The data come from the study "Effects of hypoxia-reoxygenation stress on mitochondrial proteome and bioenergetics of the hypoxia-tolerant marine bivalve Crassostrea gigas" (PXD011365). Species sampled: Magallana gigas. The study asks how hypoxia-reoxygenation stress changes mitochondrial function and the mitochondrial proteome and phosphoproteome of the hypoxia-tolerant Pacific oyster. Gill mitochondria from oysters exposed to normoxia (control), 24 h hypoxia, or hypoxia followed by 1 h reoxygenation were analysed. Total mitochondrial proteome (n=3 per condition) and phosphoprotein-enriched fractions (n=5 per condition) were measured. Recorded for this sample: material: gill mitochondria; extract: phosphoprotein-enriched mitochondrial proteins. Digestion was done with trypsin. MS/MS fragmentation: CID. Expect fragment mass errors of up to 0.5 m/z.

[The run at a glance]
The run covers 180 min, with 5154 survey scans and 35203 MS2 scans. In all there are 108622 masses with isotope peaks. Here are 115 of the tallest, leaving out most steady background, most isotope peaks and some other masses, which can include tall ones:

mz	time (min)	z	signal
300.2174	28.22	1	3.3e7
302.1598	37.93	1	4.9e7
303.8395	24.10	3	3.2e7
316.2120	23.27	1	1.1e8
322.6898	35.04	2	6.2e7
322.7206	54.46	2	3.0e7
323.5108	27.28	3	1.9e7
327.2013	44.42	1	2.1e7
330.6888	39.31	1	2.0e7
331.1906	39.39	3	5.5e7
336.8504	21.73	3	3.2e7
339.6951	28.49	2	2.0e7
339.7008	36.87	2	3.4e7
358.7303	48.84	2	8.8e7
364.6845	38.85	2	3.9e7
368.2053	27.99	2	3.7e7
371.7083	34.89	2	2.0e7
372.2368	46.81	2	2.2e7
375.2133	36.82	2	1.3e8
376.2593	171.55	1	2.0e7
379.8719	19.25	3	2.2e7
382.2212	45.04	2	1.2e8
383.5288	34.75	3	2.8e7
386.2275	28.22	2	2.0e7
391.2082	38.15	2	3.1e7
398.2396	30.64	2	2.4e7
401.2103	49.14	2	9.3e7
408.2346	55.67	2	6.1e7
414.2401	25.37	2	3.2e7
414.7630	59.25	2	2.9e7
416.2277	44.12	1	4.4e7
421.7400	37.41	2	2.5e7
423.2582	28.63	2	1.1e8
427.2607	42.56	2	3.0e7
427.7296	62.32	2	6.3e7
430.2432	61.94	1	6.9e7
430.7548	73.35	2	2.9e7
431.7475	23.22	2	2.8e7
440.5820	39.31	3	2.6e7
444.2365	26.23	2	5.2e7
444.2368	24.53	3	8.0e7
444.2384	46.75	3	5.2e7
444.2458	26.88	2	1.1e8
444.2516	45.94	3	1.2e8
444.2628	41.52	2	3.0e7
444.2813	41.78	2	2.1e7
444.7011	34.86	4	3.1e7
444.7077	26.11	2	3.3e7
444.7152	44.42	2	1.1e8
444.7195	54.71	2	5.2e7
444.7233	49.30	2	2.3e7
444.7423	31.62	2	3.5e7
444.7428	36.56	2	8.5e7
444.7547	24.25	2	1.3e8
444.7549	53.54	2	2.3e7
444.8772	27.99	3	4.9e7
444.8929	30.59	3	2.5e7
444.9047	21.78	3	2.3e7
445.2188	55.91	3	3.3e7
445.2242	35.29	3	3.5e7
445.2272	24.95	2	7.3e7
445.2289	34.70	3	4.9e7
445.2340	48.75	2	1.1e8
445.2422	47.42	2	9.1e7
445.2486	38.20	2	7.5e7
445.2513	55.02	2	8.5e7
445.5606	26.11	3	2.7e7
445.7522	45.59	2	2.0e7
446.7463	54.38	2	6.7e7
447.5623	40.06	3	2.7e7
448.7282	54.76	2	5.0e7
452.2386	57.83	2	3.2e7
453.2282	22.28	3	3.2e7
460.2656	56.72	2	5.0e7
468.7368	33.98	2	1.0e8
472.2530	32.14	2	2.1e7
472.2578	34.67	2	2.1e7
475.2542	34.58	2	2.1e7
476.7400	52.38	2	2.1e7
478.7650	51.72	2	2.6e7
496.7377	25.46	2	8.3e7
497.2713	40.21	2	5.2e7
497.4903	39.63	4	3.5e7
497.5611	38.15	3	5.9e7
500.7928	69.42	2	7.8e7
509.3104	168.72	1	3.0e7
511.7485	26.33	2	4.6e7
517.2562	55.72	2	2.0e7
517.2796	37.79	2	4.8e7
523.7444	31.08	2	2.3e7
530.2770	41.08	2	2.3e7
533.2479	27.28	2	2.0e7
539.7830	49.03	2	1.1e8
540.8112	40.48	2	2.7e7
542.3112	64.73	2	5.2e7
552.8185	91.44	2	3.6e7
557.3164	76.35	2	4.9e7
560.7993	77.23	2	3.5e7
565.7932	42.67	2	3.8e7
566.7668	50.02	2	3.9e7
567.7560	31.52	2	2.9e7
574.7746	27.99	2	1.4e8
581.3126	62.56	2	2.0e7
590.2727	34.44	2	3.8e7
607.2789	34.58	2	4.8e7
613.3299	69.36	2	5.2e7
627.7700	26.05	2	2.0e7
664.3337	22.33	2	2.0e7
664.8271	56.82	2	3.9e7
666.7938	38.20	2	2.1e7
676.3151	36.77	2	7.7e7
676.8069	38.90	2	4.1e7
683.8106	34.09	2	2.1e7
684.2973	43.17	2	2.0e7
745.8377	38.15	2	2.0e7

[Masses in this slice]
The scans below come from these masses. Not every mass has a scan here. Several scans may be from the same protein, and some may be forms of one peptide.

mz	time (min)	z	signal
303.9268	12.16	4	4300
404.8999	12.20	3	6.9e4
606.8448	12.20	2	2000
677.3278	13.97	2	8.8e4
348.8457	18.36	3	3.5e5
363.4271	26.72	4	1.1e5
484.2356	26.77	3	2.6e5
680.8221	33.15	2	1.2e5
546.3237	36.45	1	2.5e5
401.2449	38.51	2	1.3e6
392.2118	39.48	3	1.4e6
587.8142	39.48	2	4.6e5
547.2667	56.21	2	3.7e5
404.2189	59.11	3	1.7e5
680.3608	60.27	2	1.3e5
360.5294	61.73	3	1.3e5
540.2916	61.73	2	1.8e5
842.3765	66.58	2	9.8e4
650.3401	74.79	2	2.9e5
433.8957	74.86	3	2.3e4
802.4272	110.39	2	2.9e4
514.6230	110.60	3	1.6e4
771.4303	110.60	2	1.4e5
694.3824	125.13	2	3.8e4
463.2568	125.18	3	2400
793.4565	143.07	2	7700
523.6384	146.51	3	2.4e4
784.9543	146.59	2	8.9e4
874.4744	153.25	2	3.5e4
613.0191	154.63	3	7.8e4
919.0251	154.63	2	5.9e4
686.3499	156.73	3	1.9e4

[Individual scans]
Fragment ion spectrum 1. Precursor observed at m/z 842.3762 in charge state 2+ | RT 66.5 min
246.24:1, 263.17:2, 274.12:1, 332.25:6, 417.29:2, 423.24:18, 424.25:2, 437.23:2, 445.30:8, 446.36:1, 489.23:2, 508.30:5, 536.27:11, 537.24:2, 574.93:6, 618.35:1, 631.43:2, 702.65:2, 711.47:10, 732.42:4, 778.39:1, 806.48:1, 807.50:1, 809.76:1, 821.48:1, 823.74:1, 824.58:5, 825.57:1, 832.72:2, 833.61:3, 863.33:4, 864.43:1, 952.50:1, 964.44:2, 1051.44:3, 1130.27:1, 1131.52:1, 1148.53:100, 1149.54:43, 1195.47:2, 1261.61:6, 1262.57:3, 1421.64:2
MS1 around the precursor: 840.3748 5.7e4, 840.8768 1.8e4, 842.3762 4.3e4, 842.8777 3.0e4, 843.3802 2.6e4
Likeliest peptide: YVC(+57.02)IPSTMNEGQER (very strong, 99%)
Protein: Calpain catalytic domain-containing protein (A0A8W8M7G9, Magallana gigas)
Fragment assignments:
| m/z | ion |
|---|---|
| 1148.53 | y10 |
| 1149.54 | y10 isotope |
| 423.24 | b3 |
| 536.27 | b4 |
| 711.47 | y12++ |
| 574.93 | y10++ |
| 1261.61 | y11 |
| 508.30 | a4 |
| 732.42 | y6 |
| 863.33 | y7 |
| 833.61 | precursor-H2O++ |
| 1051.44 | y9 |
| 1262.57 | y11 isotope |
| 489.23 | y4 |
| 424.25 | b3 isotope |
| 964.44 | y8 |
| 631.43 | y11++ |
| 263.17 | b2 |
| 537.24 | b4 isotope |
| 618.35 | y5 |
| 952.50 | b8 |
| 864.43 | y7 isotope |

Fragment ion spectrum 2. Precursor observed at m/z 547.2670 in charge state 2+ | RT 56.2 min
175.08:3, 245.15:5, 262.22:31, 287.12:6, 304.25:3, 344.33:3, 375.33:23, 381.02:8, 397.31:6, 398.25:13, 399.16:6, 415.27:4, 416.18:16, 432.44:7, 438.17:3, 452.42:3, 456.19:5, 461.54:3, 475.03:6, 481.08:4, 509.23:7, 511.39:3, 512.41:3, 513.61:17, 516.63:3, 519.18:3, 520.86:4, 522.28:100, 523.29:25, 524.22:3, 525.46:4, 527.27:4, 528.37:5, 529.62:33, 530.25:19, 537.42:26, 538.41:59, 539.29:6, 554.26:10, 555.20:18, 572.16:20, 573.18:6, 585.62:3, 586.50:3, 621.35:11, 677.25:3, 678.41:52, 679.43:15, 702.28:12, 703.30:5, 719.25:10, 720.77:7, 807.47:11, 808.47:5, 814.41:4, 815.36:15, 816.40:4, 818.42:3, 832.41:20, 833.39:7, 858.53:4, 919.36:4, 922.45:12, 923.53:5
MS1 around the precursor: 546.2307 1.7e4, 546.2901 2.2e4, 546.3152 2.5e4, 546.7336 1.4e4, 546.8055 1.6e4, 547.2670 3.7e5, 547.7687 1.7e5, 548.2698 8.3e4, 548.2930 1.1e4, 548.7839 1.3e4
Likeliest peptide: GNDEGVFISR (very strong, 99%)
Protein: Protein lap4 (CGI_10025025, K1QIL3, Magallana gigas)
Fragment assignments:
| m/z | ion |
|---|---|
| 522.28 | y4 |
| 538.41 | precursor-H2O++ |
| 678.41 | y6 |
| 262.22 | y2 |
| 523.29 | y4 isotope |
| 375.33 | y3 |
| 832.41 | b8 |
| 572.16 | b6 |
| 555.20 | b6-NH3 |
| 416.18 | b4 |
| 679.43 | y6 isotope |
| 815.36 | b8-NH3 |
| 398.25 | b4-H2O |
| 702.28 | b7-NH3 |
| 922.45 | y8 |
| 621.35 | y5 |
| 807.47 | y7 |
| 554.26 | b6-H2O |
| 719.25 | b7 |
| 833.39 | b8 isotope |
| 287.12 | b3 |
| 573.18 | b6 isotope |
| 456.19 | b5-NH3 |
| 703.30 | b7-NH3 isotope |
| 808.47 | y7 isotope |
| 923.53 | y8 isotope |
| 245.15 | y2-NH3 |
| 814.41 | b8-H2O |
| 816.40 | b8-NH3 isotope |
| 919.36 | b9 |
| 175.08 | y1 |

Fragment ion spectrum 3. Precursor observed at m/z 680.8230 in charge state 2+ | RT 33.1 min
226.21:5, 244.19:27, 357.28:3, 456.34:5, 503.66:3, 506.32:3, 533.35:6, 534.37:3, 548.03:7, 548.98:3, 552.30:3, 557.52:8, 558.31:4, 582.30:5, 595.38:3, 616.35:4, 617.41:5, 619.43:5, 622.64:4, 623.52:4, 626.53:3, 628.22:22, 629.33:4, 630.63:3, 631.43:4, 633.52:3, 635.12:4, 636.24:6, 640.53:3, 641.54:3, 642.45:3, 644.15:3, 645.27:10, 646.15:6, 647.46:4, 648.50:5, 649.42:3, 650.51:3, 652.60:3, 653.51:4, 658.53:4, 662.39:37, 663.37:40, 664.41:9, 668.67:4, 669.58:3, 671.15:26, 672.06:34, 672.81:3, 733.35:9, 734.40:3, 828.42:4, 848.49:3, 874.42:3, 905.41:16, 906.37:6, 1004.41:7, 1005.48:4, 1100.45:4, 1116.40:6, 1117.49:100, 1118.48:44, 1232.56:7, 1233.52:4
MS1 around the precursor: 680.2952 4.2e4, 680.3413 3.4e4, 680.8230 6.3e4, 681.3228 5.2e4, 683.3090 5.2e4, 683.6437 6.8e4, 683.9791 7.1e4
Likeliest peptide: KDIVGDAEC(+71.04)DPK (moderate, 75%)
Protein: Protein sleepless (A0A8W8N454, Magallana gigas), if the peptide is right
Fragment assignments:
| m/z | ion |
|---|---|
| 1117.49 | y10 or b10 |
| 662.39 | y5 |
| 672.06 | precursor-H2O++ |
| 244.19 | b2 or y2 |
| 628.22 | b6 |
| 905.41 | y8 |
| 645.27 | y5-NH3 |
| 733.35 | y6 |
| 1004.41 | y9 |
| 1232.56 | y11 |
| 906.37 | y8 isotope |
| 533.35 | y4 |
| 456.34 | b4 |
| 1005.48 | y9 isotope |
| 828.42 | b8 |
| 629.33 | b6 isotope |
| 1233.52 | y11 isotope |
| 848.49 | y7 |
| 357.28 | b3 |
| 734.40 | y6 isotope |

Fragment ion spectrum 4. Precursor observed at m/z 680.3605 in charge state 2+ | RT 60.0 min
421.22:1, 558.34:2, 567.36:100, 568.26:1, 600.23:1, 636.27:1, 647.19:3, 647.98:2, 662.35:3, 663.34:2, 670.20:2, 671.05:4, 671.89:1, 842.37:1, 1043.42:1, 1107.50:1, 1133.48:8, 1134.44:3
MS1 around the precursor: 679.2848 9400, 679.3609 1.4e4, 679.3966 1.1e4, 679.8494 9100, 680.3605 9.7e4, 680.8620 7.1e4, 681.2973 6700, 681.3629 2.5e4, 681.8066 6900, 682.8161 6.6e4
Likeliest peptide: unknown

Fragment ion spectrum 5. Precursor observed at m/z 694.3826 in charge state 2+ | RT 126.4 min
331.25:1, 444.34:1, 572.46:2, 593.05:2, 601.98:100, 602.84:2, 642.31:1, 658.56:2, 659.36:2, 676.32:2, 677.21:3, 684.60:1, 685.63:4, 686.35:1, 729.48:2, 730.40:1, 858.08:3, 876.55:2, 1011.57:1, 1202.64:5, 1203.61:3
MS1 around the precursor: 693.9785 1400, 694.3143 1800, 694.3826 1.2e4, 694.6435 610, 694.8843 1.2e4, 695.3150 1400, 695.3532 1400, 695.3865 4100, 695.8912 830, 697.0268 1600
Likeliest peptide: ANPNDFATLLLAK (very strong, 99%)
Protein: Uncharacterized protein (A0A8W8KZA3, Magallana gigas)
Fragment assignments:
| m/z | ion |
|---|---|
| 601.98 | y11++ |
| 1202.64 | y11 |
| 685.63 | precursor-H2O++ |
| 1203.61 | y11 isotope |
| 593.05 | y11-H2O++ |
| 658.56 | y6 |
| 729.48 | y7 |
| 876.55 | y8 |
| 444.34 | y4 |
| 331.25 | y3 |
| 642.31 | b6-NH3 |

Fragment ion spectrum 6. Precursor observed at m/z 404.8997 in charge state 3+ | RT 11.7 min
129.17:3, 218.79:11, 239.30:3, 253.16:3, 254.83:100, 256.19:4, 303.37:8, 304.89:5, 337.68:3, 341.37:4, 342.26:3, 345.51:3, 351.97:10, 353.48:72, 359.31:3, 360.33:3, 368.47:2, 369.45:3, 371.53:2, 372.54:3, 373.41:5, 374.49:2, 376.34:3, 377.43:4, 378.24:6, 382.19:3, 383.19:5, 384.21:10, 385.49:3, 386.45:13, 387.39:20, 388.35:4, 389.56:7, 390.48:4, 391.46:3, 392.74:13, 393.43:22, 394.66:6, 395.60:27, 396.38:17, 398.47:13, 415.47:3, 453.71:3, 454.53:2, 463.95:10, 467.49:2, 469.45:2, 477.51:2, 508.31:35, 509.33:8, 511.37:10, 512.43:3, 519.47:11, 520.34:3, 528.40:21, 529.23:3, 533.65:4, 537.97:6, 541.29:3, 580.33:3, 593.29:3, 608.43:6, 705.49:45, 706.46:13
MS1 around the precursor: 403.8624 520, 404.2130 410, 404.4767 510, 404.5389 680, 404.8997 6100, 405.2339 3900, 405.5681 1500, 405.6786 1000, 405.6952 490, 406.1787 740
Likeliest peptide: VRHDPPPPGLK (very strong, 99%)
Protein: Protein lap4 (CGI_10025025, K1QIL3, Magallana gigas)
Fragment assignments:
| m/z | ion |
|---|---|
| 254.83 | b4++ |
| 353.48 | y7++ |
| 705.49 | y7 |
| 508.31 | b4 |
| 706.46 | y7 isotope |
| 351.97 | b6++ |
| 511.37 | y5 |
| 509.33 | b4 isotope |
| 608.43 | y6 |
| 512.43 | y5 isotope |

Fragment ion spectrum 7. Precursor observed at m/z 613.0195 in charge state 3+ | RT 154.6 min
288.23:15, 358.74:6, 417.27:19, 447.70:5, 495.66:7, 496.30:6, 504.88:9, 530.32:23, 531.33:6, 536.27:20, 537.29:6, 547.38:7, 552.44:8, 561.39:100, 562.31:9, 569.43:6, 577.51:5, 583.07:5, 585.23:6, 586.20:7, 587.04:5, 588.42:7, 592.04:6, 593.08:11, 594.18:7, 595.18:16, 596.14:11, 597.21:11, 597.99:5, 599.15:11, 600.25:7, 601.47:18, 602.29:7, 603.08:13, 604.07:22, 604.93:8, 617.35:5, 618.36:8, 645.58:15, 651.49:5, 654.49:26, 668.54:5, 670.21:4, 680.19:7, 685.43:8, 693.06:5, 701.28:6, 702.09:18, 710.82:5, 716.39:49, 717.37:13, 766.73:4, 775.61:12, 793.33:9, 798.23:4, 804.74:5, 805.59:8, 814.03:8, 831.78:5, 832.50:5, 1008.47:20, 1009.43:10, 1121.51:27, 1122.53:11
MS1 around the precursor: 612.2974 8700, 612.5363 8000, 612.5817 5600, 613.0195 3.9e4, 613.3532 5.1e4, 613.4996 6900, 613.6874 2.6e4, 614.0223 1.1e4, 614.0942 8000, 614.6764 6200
Likeliest peptide: LPPDIGSLTNLVSLELR (very strong, 99%)
Protein: Protein lap4 (CGI_10025025, K1QIL3, Magallana gigas)
Fragment assignments:
| m/z | ion |
|---|---|
| 561.39 | b11++ |
| 716.39 | y6 |
| 1121.51 | b11 |
| 654.49 | b13++ |
| 530.32 | y4 |
| 536.27 | b5 |
| 1008.47 | b10 |
| 417.27 | y3 |
| 702.09 | b14-H2O++ |
| 288.23 | y2 |
| 645.58 | b13-H2O++ |
| 717.37 | y6 isotope |
| 775.61 | b15++ |
| 1122.53 | b11 isotope |
| 1009.43 | b10 isotope |
| 504.88 | b10++ |
| 793.33 | b8 |
| 552.44 | b11-H2O++ |
| 814.03 | y15++ |
| 680.19 | b7 |
| 358.74 | y6++ |
| 531.33 | y4 isotope |
| 537.29 | b5 isotope |
| 617.35 | y5 |
| 651.49 | y12++ |
| 447.70 | b9++ |

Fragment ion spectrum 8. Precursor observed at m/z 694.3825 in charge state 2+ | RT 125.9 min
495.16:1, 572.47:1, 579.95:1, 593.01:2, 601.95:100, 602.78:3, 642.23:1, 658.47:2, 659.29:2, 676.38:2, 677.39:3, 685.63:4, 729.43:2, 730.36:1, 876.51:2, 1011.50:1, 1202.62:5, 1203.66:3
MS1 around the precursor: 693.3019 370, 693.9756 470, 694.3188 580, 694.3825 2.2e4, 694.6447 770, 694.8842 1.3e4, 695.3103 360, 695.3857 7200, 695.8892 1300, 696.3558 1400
Same precursor as scan 5. Shared peaks include that scan's y7, y11 and y11++.
Likeliest peptide: ANPNDFATLLLAK (strong, 90%)
Protein: Uncharacterized protein (A0A8W8KZA3, Magallana gigas)
Fragment assignments:
| m/z | ion |
|---|---|
| 601.95 | y11++ |
| 1202.62 | y11 |
| 685.63 | precursor-H2O++ |
| 1203.66 | y11 isotope |
| 729.43 | y7 |
| 642.23 | b6-NH3 |
| 495.16 | b5-NH3 |

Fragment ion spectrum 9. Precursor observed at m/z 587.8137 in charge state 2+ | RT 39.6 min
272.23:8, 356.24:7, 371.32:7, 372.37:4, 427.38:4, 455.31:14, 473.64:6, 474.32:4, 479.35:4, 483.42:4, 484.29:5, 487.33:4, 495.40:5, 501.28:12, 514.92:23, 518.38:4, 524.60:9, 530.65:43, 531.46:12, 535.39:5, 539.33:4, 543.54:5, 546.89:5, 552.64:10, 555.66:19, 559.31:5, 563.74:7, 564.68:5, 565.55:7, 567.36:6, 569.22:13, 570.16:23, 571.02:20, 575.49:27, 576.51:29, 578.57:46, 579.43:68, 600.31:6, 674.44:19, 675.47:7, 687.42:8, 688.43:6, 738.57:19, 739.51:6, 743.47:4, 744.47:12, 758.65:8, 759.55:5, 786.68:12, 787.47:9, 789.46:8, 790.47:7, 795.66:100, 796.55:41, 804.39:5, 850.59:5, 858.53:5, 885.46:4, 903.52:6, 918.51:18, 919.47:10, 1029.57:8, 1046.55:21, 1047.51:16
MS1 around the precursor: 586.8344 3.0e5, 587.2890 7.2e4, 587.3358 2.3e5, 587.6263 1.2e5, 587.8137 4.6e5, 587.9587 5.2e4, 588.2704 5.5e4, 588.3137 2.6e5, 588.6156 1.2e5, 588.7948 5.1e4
Likeliest peptide: KQEDVGFVPR (very strong, 99%)
Protein: Protein lap4 (CGI_10025025, K1QIL3, Magallana gigas)
Fragment assignments:
| m/z | ion |
|---|---|
| 578.57 | precursor-H2O++ |
| 575.49 | y5 |
| 514.92 | y9-H2O++ |
| 1046.55 | y9 |
| 674.44 | y6 |
| 918.51 | y8 |
| 1047.51 | y9 isotope |
| 501.28 | b4 |
| 919.47 | y8 isotope |
| 272.23 | y2 |
| 1029.57 | y9-NH3 |
| 789.46 | y7 |
| 371.32 | y3 |
| 675.47 | y6 isotope |
| 903.52 | b8 |
| 600.31 | b5 |
| 804.39 | b7 |
| 484.29 | b4-NH3 |
| 518.38 | y4 |
| 885.46 | b8-H2O |

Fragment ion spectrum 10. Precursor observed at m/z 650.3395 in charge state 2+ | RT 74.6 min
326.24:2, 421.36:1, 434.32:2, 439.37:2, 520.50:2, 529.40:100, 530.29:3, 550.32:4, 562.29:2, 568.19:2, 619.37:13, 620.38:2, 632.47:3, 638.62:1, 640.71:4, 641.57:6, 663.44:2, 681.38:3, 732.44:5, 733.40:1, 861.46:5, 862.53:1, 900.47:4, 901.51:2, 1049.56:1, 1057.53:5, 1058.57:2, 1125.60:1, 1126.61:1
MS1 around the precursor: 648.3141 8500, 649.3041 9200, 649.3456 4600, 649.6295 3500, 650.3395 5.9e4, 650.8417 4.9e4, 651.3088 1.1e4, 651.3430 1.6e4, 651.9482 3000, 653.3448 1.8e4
Likeliest peptide: EIPVEIGQC(+57.02)VR (very strong, 99%)
Protein: Protein lap4 (CGI_10025025, K1QIL3, Magallana gigas)
Fragment assignments:
| m/z | ion |
|---|---|
| 529.40 | y9++ |
| 619.37 | y5 |
| 641.57 | precursor-H2O++ |
| 1057.53 | y9 |
| 861.46 | y7 |
| 732.44 | y6 |
| 550.32 | b5-H2O |
| 681.38 | b6 |
| 620.38 | y5 isotope |
| 1058.57 | y9 isotope |
| 663.44 | b6-H2O |
| 562.29 | y4 |
| 733.40 | y6 isotope |
| 1125.60 | b10 |
| 862.53 | y7 isotope |
| 1126.61 | b10 isotope |

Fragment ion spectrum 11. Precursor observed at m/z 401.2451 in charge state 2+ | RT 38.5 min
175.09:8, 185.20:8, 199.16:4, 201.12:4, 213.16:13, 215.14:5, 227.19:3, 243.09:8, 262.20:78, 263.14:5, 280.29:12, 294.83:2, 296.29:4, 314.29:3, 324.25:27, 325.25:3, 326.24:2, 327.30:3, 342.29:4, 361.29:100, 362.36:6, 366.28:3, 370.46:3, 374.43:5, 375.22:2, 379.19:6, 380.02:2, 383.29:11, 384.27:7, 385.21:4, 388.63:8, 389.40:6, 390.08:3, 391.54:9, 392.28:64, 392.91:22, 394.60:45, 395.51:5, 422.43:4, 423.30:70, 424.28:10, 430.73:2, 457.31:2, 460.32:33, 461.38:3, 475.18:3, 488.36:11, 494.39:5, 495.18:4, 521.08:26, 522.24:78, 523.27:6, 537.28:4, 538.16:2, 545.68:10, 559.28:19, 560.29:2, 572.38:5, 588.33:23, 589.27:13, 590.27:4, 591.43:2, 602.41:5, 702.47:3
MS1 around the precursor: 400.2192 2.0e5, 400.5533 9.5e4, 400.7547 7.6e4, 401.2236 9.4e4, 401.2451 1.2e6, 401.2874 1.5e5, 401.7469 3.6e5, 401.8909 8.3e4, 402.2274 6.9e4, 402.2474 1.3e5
Likeliest peptide: EIVVVSR (strong, 95%)
Protein: Protein sleepless (A0A8W8N454, Magallana gigas)
Fragment assignments:
| m/z | ion |
|---|---|
| 361.29 | y3 |
| 262.20 | y2 |
| 522.24 | b5-H2O |
| 423.30 | b4-H2O |
| 392.28 | precursor-H2O++ |
| 460.32 | y4 |
| 324.25 | b3-H2O |
| 559.28 | y5 |
| 280.29 | y5++ |
| 424.28 | b4-H2O isotope |
| 243.09 | b2 |
| 175.09 | y1 |
| 523.27 | b5-H2O isotope |
| 362.36 | y3 isotope |
| 215.14 | a2 |
| 342.29 | b3 |
| 461.38 | y4 isotope |
| 314.29 | a3 |
| 560.29 | y5 isotope |

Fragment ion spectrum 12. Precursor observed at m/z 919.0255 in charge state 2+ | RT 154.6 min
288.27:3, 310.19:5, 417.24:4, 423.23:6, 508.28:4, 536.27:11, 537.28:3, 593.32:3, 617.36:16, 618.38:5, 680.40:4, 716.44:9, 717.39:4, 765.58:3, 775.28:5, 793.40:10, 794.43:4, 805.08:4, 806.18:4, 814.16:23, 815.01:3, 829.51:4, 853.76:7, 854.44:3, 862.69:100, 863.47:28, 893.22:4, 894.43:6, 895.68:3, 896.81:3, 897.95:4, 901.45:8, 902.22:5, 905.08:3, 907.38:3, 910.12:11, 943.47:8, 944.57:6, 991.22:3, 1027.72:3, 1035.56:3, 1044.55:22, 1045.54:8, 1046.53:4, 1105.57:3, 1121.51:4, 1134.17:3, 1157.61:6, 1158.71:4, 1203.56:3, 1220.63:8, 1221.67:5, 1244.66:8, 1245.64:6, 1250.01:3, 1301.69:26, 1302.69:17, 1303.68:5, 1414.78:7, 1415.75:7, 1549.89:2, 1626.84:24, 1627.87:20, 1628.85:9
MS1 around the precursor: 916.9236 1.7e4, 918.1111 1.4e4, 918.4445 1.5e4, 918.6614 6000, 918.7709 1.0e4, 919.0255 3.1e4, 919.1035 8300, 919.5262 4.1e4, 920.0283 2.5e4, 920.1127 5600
Same neutral mass as scan 7, at another charge and at about the same time. Recurring here: that scan's b7, b8, b11, y2, y3, y5, y6 and y15++.
Likeliest peptide: LPPDIGSLTNLVSLELR (very strong, 99%)
Protein: Protein lap4 (CGI_10025025, K1QIL3, Magallana gigas)
Fragment assignments:
| m/z | ion |
|---|---|
| 862.69 | y16++ |
| 1301.69 | y12 |
| 1626.84 | y15 |
| 814.16 | y15++ |
| 1044.55 | y9 |
| 1627.87 | y15 isotope |
| 1302.69 | y12 isotope |
| 617.36 | y5 |
| 910.12 | precursor-H2O++ |
| 536.27 | b5 |
| 793.40 | b8 |
| 716.44 | y6 |
| 943.47 | y8 |
| 1045.54 | y9 isotope |
| 1220.63 | b12 |
| 1244.66 | y11 |
| 1414.78 | y13 |
| 1415.75 | y13 isotope |
| 1157.61 | y10 |
| 944.57 | y8 isotope |
| 423.23 | b4 |
| 894.43 | b9 |
| 1245.64 | y11 isotope |
| 1221.67 | b12 isotope |
| 618.38 | y5 isotope |
| 794.43 | b8 isotope |
| 417.24 | y3 |
| 508.28 | a5 |
| 1158.71 | y10 isotope |
| 1121.51 | b11 |
| 829.51 | y7 |
| 680.40 | b7 |
| 717.39 | y6 isotope |
| 593.32 | b6 |
| 1203.56 | b12-NH3 |
| 537.28 | b5 isotope |
| 288.27 | y2 |
| 1549.89 | b15 |

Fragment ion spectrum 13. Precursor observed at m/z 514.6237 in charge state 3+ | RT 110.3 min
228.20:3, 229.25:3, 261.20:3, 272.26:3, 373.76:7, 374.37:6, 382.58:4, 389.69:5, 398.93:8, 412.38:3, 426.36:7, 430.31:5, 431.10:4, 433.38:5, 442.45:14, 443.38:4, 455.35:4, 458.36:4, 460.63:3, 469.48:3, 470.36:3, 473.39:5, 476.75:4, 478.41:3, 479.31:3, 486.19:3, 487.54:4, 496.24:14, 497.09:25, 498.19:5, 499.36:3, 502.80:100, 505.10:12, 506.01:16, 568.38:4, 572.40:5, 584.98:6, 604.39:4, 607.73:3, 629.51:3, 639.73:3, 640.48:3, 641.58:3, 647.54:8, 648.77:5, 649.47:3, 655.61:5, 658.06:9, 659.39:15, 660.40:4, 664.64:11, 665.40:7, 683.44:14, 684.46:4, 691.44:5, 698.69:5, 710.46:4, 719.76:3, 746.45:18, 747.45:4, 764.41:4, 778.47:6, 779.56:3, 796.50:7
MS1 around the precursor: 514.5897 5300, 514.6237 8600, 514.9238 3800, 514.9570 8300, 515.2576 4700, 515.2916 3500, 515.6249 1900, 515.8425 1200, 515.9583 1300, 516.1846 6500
Likeliest peptide: NLQVLDISSNPLTK (very strong, 99%)
Protein: Protein lap4 (CGI_10025025, K1QIL3, Magallana gigas)
Fragment assignments:
| m/z | ion |
|---|---|
| 746.45 | y7 |
| 659.39 | y6 |
| 683.44 | b6 |
| 442.45 | b8++ |
| 658.06 | y12++ |
| 796.50 | b7 |
| 572.40 | y5 |
| 684.46 | b6 isotope |
| 568.38 | b5 |
| 747.45 | y7 isotope |
| 458.36 | y4 |
| 660.40 | y6 isotope |
| 455.35 | b4 |
| 228.20 | b2 |

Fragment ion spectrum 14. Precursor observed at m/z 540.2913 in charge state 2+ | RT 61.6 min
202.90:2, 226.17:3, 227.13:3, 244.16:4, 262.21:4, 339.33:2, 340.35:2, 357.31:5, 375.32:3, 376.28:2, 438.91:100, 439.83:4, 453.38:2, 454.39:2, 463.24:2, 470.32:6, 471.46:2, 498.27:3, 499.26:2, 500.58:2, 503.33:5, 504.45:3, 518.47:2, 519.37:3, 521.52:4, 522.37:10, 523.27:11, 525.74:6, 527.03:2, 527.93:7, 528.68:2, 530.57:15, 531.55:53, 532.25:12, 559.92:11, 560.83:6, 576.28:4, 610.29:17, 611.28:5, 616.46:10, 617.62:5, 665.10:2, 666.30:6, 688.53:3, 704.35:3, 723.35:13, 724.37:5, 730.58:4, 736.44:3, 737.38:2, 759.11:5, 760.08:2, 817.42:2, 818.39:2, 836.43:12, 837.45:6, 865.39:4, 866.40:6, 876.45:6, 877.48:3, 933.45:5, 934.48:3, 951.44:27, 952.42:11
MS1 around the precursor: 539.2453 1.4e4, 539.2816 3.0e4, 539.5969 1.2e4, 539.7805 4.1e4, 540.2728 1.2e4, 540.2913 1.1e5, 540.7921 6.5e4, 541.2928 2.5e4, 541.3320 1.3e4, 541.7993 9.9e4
Likeliest peptide: KDILSFNDK (very strong, 99%)
Protein: Protein lap4 (CGI_10025025, K1QIL3, Magallana gigas)
Fragment assignments:
| m/z | ion |
|---|---|
| 531.55 | precursor-H2O++ |
| 951.44 | y8 |
| 610.29 | y5 |
| 723.35 | y6 |
| 836.43 | y7 |
| 532.25 | precursor-NH3++ |
| 952.42 | y8 isotope |
| 523.27 | y4 |
| 470.32 | b4 |
| 837.45 | y7 isotope |
| 724.37 | y6 isotope |
| 357.31 | b3 |
| 611.28 | y5 isotope |
| 704.35 | b6 |
| 226.17 | b2-H2O |
| 471.46 | b4 isotope |

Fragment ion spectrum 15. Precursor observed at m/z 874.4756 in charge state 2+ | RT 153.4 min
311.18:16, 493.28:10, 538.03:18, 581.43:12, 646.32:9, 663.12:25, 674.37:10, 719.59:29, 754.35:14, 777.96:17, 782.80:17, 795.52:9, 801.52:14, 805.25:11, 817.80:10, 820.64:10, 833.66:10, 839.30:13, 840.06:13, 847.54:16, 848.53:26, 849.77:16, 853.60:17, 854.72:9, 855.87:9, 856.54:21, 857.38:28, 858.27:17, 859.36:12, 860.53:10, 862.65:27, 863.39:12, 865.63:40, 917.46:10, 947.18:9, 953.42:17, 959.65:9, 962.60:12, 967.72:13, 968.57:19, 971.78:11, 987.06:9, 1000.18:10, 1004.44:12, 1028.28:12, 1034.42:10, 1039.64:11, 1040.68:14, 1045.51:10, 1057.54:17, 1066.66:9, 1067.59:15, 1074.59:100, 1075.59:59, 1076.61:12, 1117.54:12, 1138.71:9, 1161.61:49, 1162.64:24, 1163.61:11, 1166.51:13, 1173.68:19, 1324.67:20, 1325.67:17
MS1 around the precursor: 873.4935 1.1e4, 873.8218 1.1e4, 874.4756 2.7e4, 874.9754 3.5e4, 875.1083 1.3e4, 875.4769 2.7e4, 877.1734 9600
Likeliest peptide: FYIYSPEPLHALLGK (moderate, 75%)
Protein: 4-hydroxybutyrate coenzyme A transferase (CGI_10010890, K1QUX6, Magallana gigas), if the peptide is right
Fragment assignments:
| m/z | ion |
|---|---|
| 1074.59 | y10 |
| 1075.59 | y10 isotope |
| 1161.61 | y11 |
| 865.63 | precursor-H2O++ |
| 719.59 | y13++ |
| 848.53 | y8 |
| 1162.64 | y11 isotope |
| 1324.67 | y12 |
| 538.03 | y10++ |
| 1325.67 | y12 isotope |
| 1057.54 | y10-NH3 |
| 311.18 | b2 |
| 581.43 | y11++ |
| 674.37 | b5 |
| 646.32 | a5 |

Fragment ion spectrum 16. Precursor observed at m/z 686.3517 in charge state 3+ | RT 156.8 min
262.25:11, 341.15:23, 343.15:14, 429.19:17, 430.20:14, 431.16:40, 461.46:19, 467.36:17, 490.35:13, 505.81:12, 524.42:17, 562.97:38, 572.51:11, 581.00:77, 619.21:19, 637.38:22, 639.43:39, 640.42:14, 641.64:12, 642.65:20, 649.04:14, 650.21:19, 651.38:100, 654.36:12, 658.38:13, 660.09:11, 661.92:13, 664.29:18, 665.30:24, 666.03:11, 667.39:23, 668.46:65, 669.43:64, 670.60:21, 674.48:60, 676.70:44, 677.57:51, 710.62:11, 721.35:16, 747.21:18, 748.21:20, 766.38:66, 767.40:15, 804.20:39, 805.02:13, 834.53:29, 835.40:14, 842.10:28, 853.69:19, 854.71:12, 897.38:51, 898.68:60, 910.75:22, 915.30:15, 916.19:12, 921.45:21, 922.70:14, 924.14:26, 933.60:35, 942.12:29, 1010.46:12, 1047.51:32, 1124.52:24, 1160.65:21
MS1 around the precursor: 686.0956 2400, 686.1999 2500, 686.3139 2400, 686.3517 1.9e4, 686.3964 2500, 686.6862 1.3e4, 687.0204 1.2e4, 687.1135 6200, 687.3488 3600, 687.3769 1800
Likeliest peptide: LPPEVANLVNLMEM(+15.99)DISR (very strong, 99%)
Protein: Protein lap4 (CGI_10025025, K1QIL3, Magallana gigas)
Fragment assignments:
| m/z | ion |
|---|---|
| 581.00 | b11++ |
| 766.38 | y6 |
| 898.68 | b16++ |
| 897.38 | y7 |
| 562.97 | y9++ |
| 933.60 | b9 |
| 1047.51 | b10 |
| 942.12 | b17++ |
| 834.53 | b8 |
| 842.10 | b15++ |
| 924.14 | y16++ |
| 1124.52 | y9 |
| 637.38 | y5 |
| 1160.65 | b11 |
| 467.36 | b9++ |
| 524.42 | b10++ |
| 721.35 | b7 |
| 767.40 | y6 isotope |
| 835.40 | b8 isotope |
| 490.35 | y4 |
| 505.81 | y8++ |
| 1010.46 | y8 |
| 262.25 | y2 |

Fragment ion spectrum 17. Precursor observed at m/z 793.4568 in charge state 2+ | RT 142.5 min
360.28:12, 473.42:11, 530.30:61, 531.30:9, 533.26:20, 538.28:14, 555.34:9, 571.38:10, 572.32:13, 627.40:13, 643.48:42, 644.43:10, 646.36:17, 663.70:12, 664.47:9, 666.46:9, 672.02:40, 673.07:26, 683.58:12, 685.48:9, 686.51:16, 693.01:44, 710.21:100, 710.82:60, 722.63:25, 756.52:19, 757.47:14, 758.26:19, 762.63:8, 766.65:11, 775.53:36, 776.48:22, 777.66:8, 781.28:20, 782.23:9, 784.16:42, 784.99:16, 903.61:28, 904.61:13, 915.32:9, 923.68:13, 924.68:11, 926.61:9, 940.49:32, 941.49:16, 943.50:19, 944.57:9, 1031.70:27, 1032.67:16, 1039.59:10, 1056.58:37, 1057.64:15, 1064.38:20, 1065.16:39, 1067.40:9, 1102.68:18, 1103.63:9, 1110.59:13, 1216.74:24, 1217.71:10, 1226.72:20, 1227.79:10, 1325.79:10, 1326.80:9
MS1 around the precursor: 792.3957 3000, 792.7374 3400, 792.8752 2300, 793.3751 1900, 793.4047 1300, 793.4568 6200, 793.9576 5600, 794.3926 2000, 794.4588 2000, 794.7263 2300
Likeliest peptide: AAVQNAQFIIGLVNK (very strong, 99%)
Protein: 4-hydroxybutyrate coenzyme A transferase (CGI_10010890, K1QUX6, Magallana gigas)
Fragment assignments:
| m/z | ion |
|---|---|
| 530.30 | y5 |
| 643.48 | y6 |
| 784.16 | precursor-H2O++ |
| 1056.58 | b10 |
| 903.61 | y8 |
| 1031.70 | y9 |
| 722.63 | y13++ |
| 1216.74 | y11 |
| 1226.72 | b12 |
| 943.50 | b9 |
| 756.52 | y7 |
| 1102.68 | y10 |
| 1032.67 | y9 isotope |
| 1057.64 | b10 isotope |
| 538.28 | b6-NH3 |
| 904.61 | y8 isotope |
| 360.28 | y3 |
| 473.42 | y4 |
| 1325.79 | b13 |
| 1227.79 | b12 isotope |
| 1039.59 | b10-NH3 |
| 1217.71 | y11 isotope |
| 644.43 | y6 isotope |
| 1326.80 | b13 isotope |
| 1103.63 | y10 isotope |
| 944.57 | b9 isotope |
| 555.34 | b6 |
| 531.30 | y5 isotope |

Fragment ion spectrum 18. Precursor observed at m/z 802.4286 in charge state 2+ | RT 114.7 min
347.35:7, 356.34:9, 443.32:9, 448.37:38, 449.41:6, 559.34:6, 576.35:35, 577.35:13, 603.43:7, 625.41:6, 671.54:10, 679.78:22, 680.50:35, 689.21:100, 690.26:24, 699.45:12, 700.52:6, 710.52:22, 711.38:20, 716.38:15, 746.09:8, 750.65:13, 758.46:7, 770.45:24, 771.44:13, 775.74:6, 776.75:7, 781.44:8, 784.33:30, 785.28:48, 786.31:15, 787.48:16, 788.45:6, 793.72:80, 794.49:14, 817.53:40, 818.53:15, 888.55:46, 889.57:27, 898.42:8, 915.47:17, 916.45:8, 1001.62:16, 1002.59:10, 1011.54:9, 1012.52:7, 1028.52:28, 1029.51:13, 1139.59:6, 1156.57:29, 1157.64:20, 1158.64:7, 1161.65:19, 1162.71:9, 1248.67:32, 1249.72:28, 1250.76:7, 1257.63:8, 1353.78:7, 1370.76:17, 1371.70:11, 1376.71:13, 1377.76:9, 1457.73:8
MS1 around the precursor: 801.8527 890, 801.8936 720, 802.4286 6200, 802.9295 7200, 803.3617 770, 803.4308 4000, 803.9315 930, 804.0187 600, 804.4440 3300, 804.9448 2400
Likeliest peptide: NIQSC(+57.02)LAQLQTLSK (very strong, 99%)
Protein: ATP synthase subunit b (A0A8W8J0D1, Magallana gigas)
Fragment assignments:
| m/z | ion |
|---|---|
| 689.21 | y12++ |
| 793.72 | precursor-H2O++ |
| 888.55 | y8 |
| 817.53 | y7 |
| 448.37 | y4 |
| 576.35 | y5 |
| 1248.67 | y11 |
| 1156.57 | b10 |
| 1249.72 | y11 isotope |
| 1028.52 | b9 |
| 889.57 | y8 isotope |
| 770.45 | b7-NH3 |
| 1157.64 | b10 isotope |
| 1161.65 | y10 |
| 1370.76 | b12 |
| 915.47 | b8 |
| 787.48 | b7 |
| 1001.62 | y9 |
| 818.53 | y7 isotope |
| 716.38 | b6 |
| 771.44 | b7-NH3 isotope |
| 1029.51 | b9 isotope |
| 1376.71 | y12 |
| 577.35 | y5 isotope |
| 699.45 | b6-NH3 |
| 1371.70 | b12 isotope |
| 1002.59 | y9 isotope |
| 1011.54 | b9-NH3 |
| 1377.76 | y12 isotope |
| 1162.71 | y10 isotope |
| 443.32 | b4 |
| 356.34 | b3 |
| 1457.73 | b13 |
| 916.45 | b8 isotope |
| 1257.63 | b11 |
| 898.42 | b8-NH3 |
| 1353.78 | b12-NH3 |
| 1012.52 | b9-NH3 isotope |
| 603.43 | b5 |
| 347.35 | y3 |
| 449.41 | y4 isotope |
| 1139.59 | b10-NH3 |
| 559.34 | y5-NH3 |
| 700.52 | b6-NH3 isotope |
| 788.45 | b7 isotope |

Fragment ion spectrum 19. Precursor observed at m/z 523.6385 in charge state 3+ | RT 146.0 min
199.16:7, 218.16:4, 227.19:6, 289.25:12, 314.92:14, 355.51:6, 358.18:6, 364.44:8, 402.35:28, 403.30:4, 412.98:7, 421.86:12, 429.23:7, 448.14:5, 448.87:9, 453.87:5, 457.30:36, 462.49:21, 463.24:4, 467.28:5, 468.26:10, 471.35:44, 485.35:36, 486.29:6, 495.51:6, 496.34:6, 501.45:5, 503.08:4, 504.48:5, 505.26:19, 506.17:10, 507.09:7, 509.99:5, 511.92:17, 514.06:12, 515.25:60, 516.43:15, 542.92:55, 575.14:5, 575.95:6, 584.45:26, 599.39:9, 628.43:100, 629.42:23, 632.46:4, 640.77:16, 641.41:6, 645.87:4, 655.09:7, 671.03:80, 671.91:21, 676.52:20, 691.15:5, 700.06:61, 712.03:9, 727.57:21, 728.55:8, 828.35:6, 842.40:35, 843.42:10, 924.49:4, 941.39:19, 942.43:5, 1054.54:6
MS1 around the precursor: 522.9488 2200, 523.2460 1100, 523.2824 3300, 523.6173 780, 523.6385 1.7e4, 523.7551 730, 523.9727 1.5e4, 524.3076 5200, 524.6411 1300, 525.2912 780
Likeliest peptide: GLSNINQDVLLLAAK (very strong, 99%)
Protein: Acetyltransferase component of pyruvate dehydrogenase complex (A0A8W8MV80, Magallana gigas)
Fragment assignments:
| m/z | ion |
|---|---|
| 628.43 | y6 |
| 700.06 | y13++ |
| 515.25 | y5 |
| 542.92 | y10++ |
| 471.35 | b9++ |
| 457.30 | a5 |
| 485.35 | b5 |
| 842.40 | b8 or y8 |
| 402.35 | y4 |
| 584.45 | b11++ |
| 629.42 | y6 isotope |
| 727.57 | y7 |
| 462.49 | b9-H2O++ |
| 676.52 | b13++ |
| 941.39 | b9 |
| 640.77 | b12++ |
| 516.43 | y5 isotope |
| 314.92 | y6++ |
| 289.25 | y3 |
| 421.86 | y8++ or b8++ |
| 468.26 | b5-NH3 |
| 599.39 | b6 or y11++ |
| 712.03 | b14++ |
| 728.55 | y7 isotope |
| 486.29 | b5 isotope |
| 1054.54 | b10 |
| 942.43 | b9 isotope |
| 467.28 | b5-H2O |
| 218.16 | y2 |
| 403.30 | y4 isotope |
| 924.49 | b9-NH3 |

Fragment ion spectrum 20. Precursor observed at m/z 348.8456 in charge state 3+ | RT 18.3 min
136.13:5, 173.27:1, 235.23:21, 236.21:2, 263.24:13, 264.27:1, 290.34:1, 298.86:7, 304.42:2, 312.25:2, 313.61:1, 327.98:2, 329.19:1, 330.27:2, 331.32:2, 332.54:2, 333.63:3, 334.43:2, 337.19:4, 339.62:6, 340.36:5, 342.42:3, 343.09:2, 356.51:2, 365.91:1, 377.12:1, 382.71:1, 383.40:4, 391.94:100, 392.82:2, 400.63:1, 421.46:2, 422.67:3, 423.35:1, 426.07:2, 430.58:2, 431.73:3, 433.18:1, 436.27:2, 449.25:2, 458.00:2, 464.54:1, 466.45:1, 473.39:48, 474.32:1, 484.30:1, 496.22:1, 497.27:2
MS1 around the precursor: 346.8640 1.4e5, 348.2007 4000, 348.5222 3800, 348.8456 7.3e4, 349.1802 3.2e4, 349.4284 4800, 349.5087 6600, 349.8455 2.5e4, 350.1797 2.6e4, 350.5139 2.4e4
Likeliest peptide: VYADVNAHR (very strong, 99%)
Protein: non-specific serine/threonine protein kinase (CGI_10009680, K1PUX5, Magallana gigas)
Fragment assignments:
| m/z | ion |
|---|---|
| 391.94 | y7++ |
| 473.39 | y8++ |
| 235.23 | a2 |
| 263.24 | b2 |
| 298.86 | y5++ |
| 136.13 | immonium Y |
| 383.40 | y3 |

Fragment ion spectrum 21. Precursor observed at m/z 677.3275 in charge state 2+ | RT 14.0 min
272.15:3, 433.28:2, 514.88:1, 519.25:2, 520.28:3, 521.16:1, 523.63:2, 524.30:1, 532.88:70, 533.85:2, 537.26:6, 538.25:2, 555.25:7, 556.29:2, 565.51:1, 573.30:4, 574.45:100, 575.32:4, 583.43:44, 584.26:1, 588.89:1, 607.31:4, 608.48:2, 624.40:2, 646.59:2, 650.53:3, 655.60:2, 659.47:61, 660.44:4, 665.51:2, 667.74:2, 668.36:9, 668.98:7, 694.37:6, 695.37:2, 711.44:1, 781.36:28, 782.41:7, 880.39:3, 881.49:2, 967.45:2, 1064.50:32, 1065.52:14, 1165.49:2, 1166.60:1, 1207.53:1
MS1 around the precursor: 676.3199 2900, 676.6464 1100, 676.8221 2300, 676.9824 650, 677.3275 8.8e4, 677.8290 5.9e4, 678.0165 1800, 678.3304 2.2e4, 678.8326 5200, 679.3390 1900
Likeliest peptide: TSTPSVSSSSSAQK (very strong, 99%)
Protein: Protein lap4 (CGI_10025025, K1QIL3, Magallana gigas)
Fragment assignments:
| m/z | ion |
|---|---|
| 574.45 | y12-H2O++ |
| 532.88 | y11++ |
| 583.43 | y12++ |
| 1064.50 | y11 |
| 781.36 | y8 |
| 1065.52 | y11 isotope |
| 668.36 | precursor-H2O++ |
| 782.41 | y8 isotope |
| 555.25 | b6-H2O |
| 694.37 | y7 |
| 607.31 | y6 |
| 573.30 | b6 |
| 880.39 | y9 |
| 520.28 | y5 |
| 272.15 | b3-H2O |
| 967.45 | y10 |
| 433.28 | y4 |
| 608.48 | y6 isotope |
| 881.49 | y9 isotope |
| 695.37 | y7 isotope |
| 556.29 | b6-H2O isotope |
| 1207.53 | b13 |
| 521.16 | y5 isotope |

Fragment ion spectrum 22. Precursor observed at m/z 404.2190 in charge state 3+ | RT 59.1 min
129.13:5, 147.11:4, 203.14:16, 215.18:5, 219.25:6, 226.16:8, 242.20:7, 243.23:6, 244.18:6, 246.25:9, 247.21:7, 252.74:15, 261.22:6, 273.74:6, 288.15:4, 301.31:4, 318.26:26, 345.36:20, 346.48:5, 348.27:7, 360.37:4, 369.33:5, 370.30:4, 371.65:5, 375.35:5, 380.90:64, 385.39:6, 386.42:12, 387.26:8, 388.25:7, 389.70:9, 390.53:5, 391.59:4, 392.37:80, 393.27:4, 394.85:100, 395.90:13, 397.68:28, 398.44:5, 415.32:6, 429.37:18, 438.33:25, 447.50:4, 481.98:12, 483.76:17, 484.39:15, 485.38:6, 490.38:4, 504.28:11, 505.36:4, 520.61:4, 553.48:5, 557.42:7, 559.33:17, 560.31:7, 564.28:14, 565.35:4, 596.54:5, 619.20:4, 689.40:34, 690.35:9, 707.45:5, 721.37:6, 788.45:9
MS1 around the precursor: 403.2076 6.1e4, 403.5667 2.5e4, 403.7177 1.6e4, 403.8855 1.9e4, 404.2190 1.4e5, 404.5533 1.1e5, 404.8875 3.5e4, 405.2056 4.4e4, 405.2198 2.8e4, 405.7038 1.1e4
Likeliest peptide: ELHVLDVSGNK (very strong, 99%)
Protein: Protein lap4 (CGI_10025025, K1QIL3, Magallana gigas)
Fragment assignments:
| m/z | ion |
|---|---|
| 394.85 | b7-H2O++ |
| 689.40 | b6-H2O |
| 318.26 | y3 |
| 438.33 | b8-H2O++ |
| 345.36 | b6-H2O++ |
| 203.14 | y4++ |
| 252.74 | y5++ |
| 504.28 | y5 |
| 788.45 | b7-H2O |
| 690.35 | b6-H2O isotope |
| 261.22 | y2 |
| 215.18 | a2 |
| 707.45 | b6 |
| 619.20 | y6 |
| 147.11 | y1 |
| 505.36 | y5 isotope |

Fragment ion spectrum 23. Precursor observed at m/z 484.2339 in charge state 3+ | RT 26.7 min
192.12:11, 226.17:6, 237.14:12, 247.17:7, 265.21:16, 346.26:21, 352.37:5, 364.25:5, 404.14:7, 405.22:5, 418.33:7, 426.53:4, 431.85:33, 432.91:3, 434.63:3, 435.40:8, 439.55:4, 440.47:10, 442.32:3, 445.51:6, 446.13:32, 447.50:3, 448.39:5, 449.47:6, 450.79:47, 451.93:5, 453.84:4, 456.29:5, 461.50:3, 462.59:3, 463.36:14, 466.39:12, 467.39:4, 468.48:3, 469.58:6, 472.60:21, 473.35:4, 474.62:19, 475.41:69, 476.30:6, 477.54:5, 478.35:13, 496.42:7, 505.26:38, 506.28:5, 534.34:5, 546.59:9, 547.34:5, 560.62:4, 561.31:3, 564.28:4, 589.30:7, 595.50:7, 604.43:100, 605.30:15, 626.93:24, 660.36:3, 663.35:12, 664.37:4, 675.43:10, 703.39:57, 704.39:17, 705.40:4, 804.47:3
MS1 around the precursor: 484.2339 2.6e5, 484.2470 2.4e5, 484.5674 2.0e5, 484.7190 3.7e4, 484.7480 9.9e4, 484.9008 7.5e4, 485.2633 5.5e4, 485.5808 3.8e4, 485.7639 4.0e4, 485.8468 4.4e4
Likeliest peptide: DKSEEAKEEVMR (very strong, 99%)
Protein: Protein lap4 (CGI_10025025, K1QIL3, Magallana gigas)
Fragment assignments:
| m/z | ion |
|---|---|
| 604.43 | y10++ |
| 431.85 | y7++ |
| 446.13 | y11+++ |
| 478.35 | precursor-H2O+++ |
| 663.35 | y5 |
| 589.30 | b5 |
| 496.42 | y8++ |
| 226.17 | b2-H2O |
| 534.34 | y4 |
| 664.37 | y5 isotope |
| 660.36 | b6 |

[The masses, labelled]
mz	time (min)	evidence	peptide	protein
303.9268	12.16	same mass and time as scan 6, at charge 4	VRHDPPPPGLK	Protein lap4 (K1QIL3)
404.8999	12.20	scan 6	VRHDPPPPGLK	Protein lap4 (K1QIL3)
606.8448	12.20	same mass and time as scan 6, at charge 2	VRHDPPPPGLK	Protein lap4 (K1QIL3)
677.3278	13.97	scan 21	TSTPSVSSSSSAQK	Protein lap4 (K1QIL3)
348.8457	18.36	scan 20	VYADVNAHR	non-specific serine/threonine protein kinase (K1PUX5)
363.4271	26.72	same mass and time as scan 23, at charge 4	DKSEEAKEEVMR	Protein lap4 (K1QIL3)
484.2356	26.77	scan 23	DKSEEAKEEVMR	Protein lap4 (K1QIL3)
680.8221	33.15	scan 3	KDIVGDAEC(+71.04)DPK (uncertain)	Protein sleepless (A0A8W8N454), if the peptide is right
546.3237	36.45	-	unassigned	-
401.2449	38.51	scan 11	EIVVVSR	Protein sleepless (A0A8W8N454)
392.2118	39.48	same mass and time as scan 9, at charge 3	KQEDVGFVPR	Protein lap4 (K1QIL3)
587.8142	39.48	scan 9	KQEDVGFVPR	Protein lap4 (K1QIL3)
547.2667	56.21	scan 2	GNDEGVFISR	Protein lap4 (K1QIL3)
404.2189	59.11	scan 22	ELHVLDVSGNK	Protein lap4 (K1QIL3)
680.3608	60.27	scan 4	unassigned	-
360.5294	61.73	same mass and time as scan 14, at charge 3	KDILSFNDK	Protein lap4 (K1QIL3)
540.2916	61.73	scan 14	KDILSFNDK	Protein lap4 (K1QIL3)
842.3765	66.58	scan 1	YVC(+57.02)IPSTMNEGQER	Calpain catalytic domain-containing protein (A0A8W8M7G9)
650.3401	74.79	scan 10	EIPVEIGQC(+57.02)VR	Protein lap4 (K1QIL3)
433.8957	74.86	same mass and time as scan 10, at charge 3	EIPVEIGQC(+57.02)VR	Protein lap4 (K1QIL3)
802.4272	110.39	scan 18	NIQSC(+57.02)LAQLQTLSK	ATP synthase subunit b (A0A8W8J0D1)
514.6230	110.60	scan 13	NLQVLDISSNPLTK	Protein lap4 (K1QIL3)
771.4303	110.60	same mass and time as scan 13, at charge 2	NLQVLDISSNPLTK	Protein lap4 (K1QIL3)
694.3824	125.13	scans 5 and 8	ANPNDFATLLLAK	Uncharacterized protein (A0A8W8KZA3)
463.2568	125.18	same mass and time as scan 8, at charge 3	ANPNDFATLLLAK	Uncharacterized protein (A0A8W8KZA3)
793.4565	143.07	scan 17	AAVQNAQFIIGLVNK	4-hydroxybutyrate coenzyme A transferase (K1QUX6)
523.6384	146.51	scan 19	GLSNINQDVLLLAAK	Acetyltransferase component of pyruvate dehydrogenase complex (A0A8W8MV80)
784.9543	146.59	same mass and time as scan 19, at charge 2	GLSNINQDVLLLAAK	Acetyltransferase component of pyruvate dehydrogenase complex (A0A8W8MV80)
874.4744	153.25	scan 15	FYIYSPEPLHALLGK (uncertain)	4-hydroxybutyrate coenzyme A transferase (K1QUX6), if the peptide is right
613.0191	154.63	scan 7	LPPDIGSLTNLVSLELR	Protein lap4 (K1QIL3)
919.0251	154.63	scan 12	LPPDIGSLTNLVSLELR	Protein lap4 (K1QIL3)
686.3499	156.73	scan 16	LPPEVANLVNLMEM(+15.99)DISR	Protein lap4 (K1QIL3)

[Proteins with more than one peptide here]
- Scans 2, 6, 7, 9, 10, 12, 13, 14, 16, 21, 22 and 23: 11 peptides of Protein lap4 (CGI_10025025, K1QIL3, Magallana gigas). These scans cover residues 75-92, 107-120, 144-160, 327-337, 360-370, 519-528, 689-700, 792-801, 1107-1120, 1286-1296 and 1565-1573 of its 1780 residues.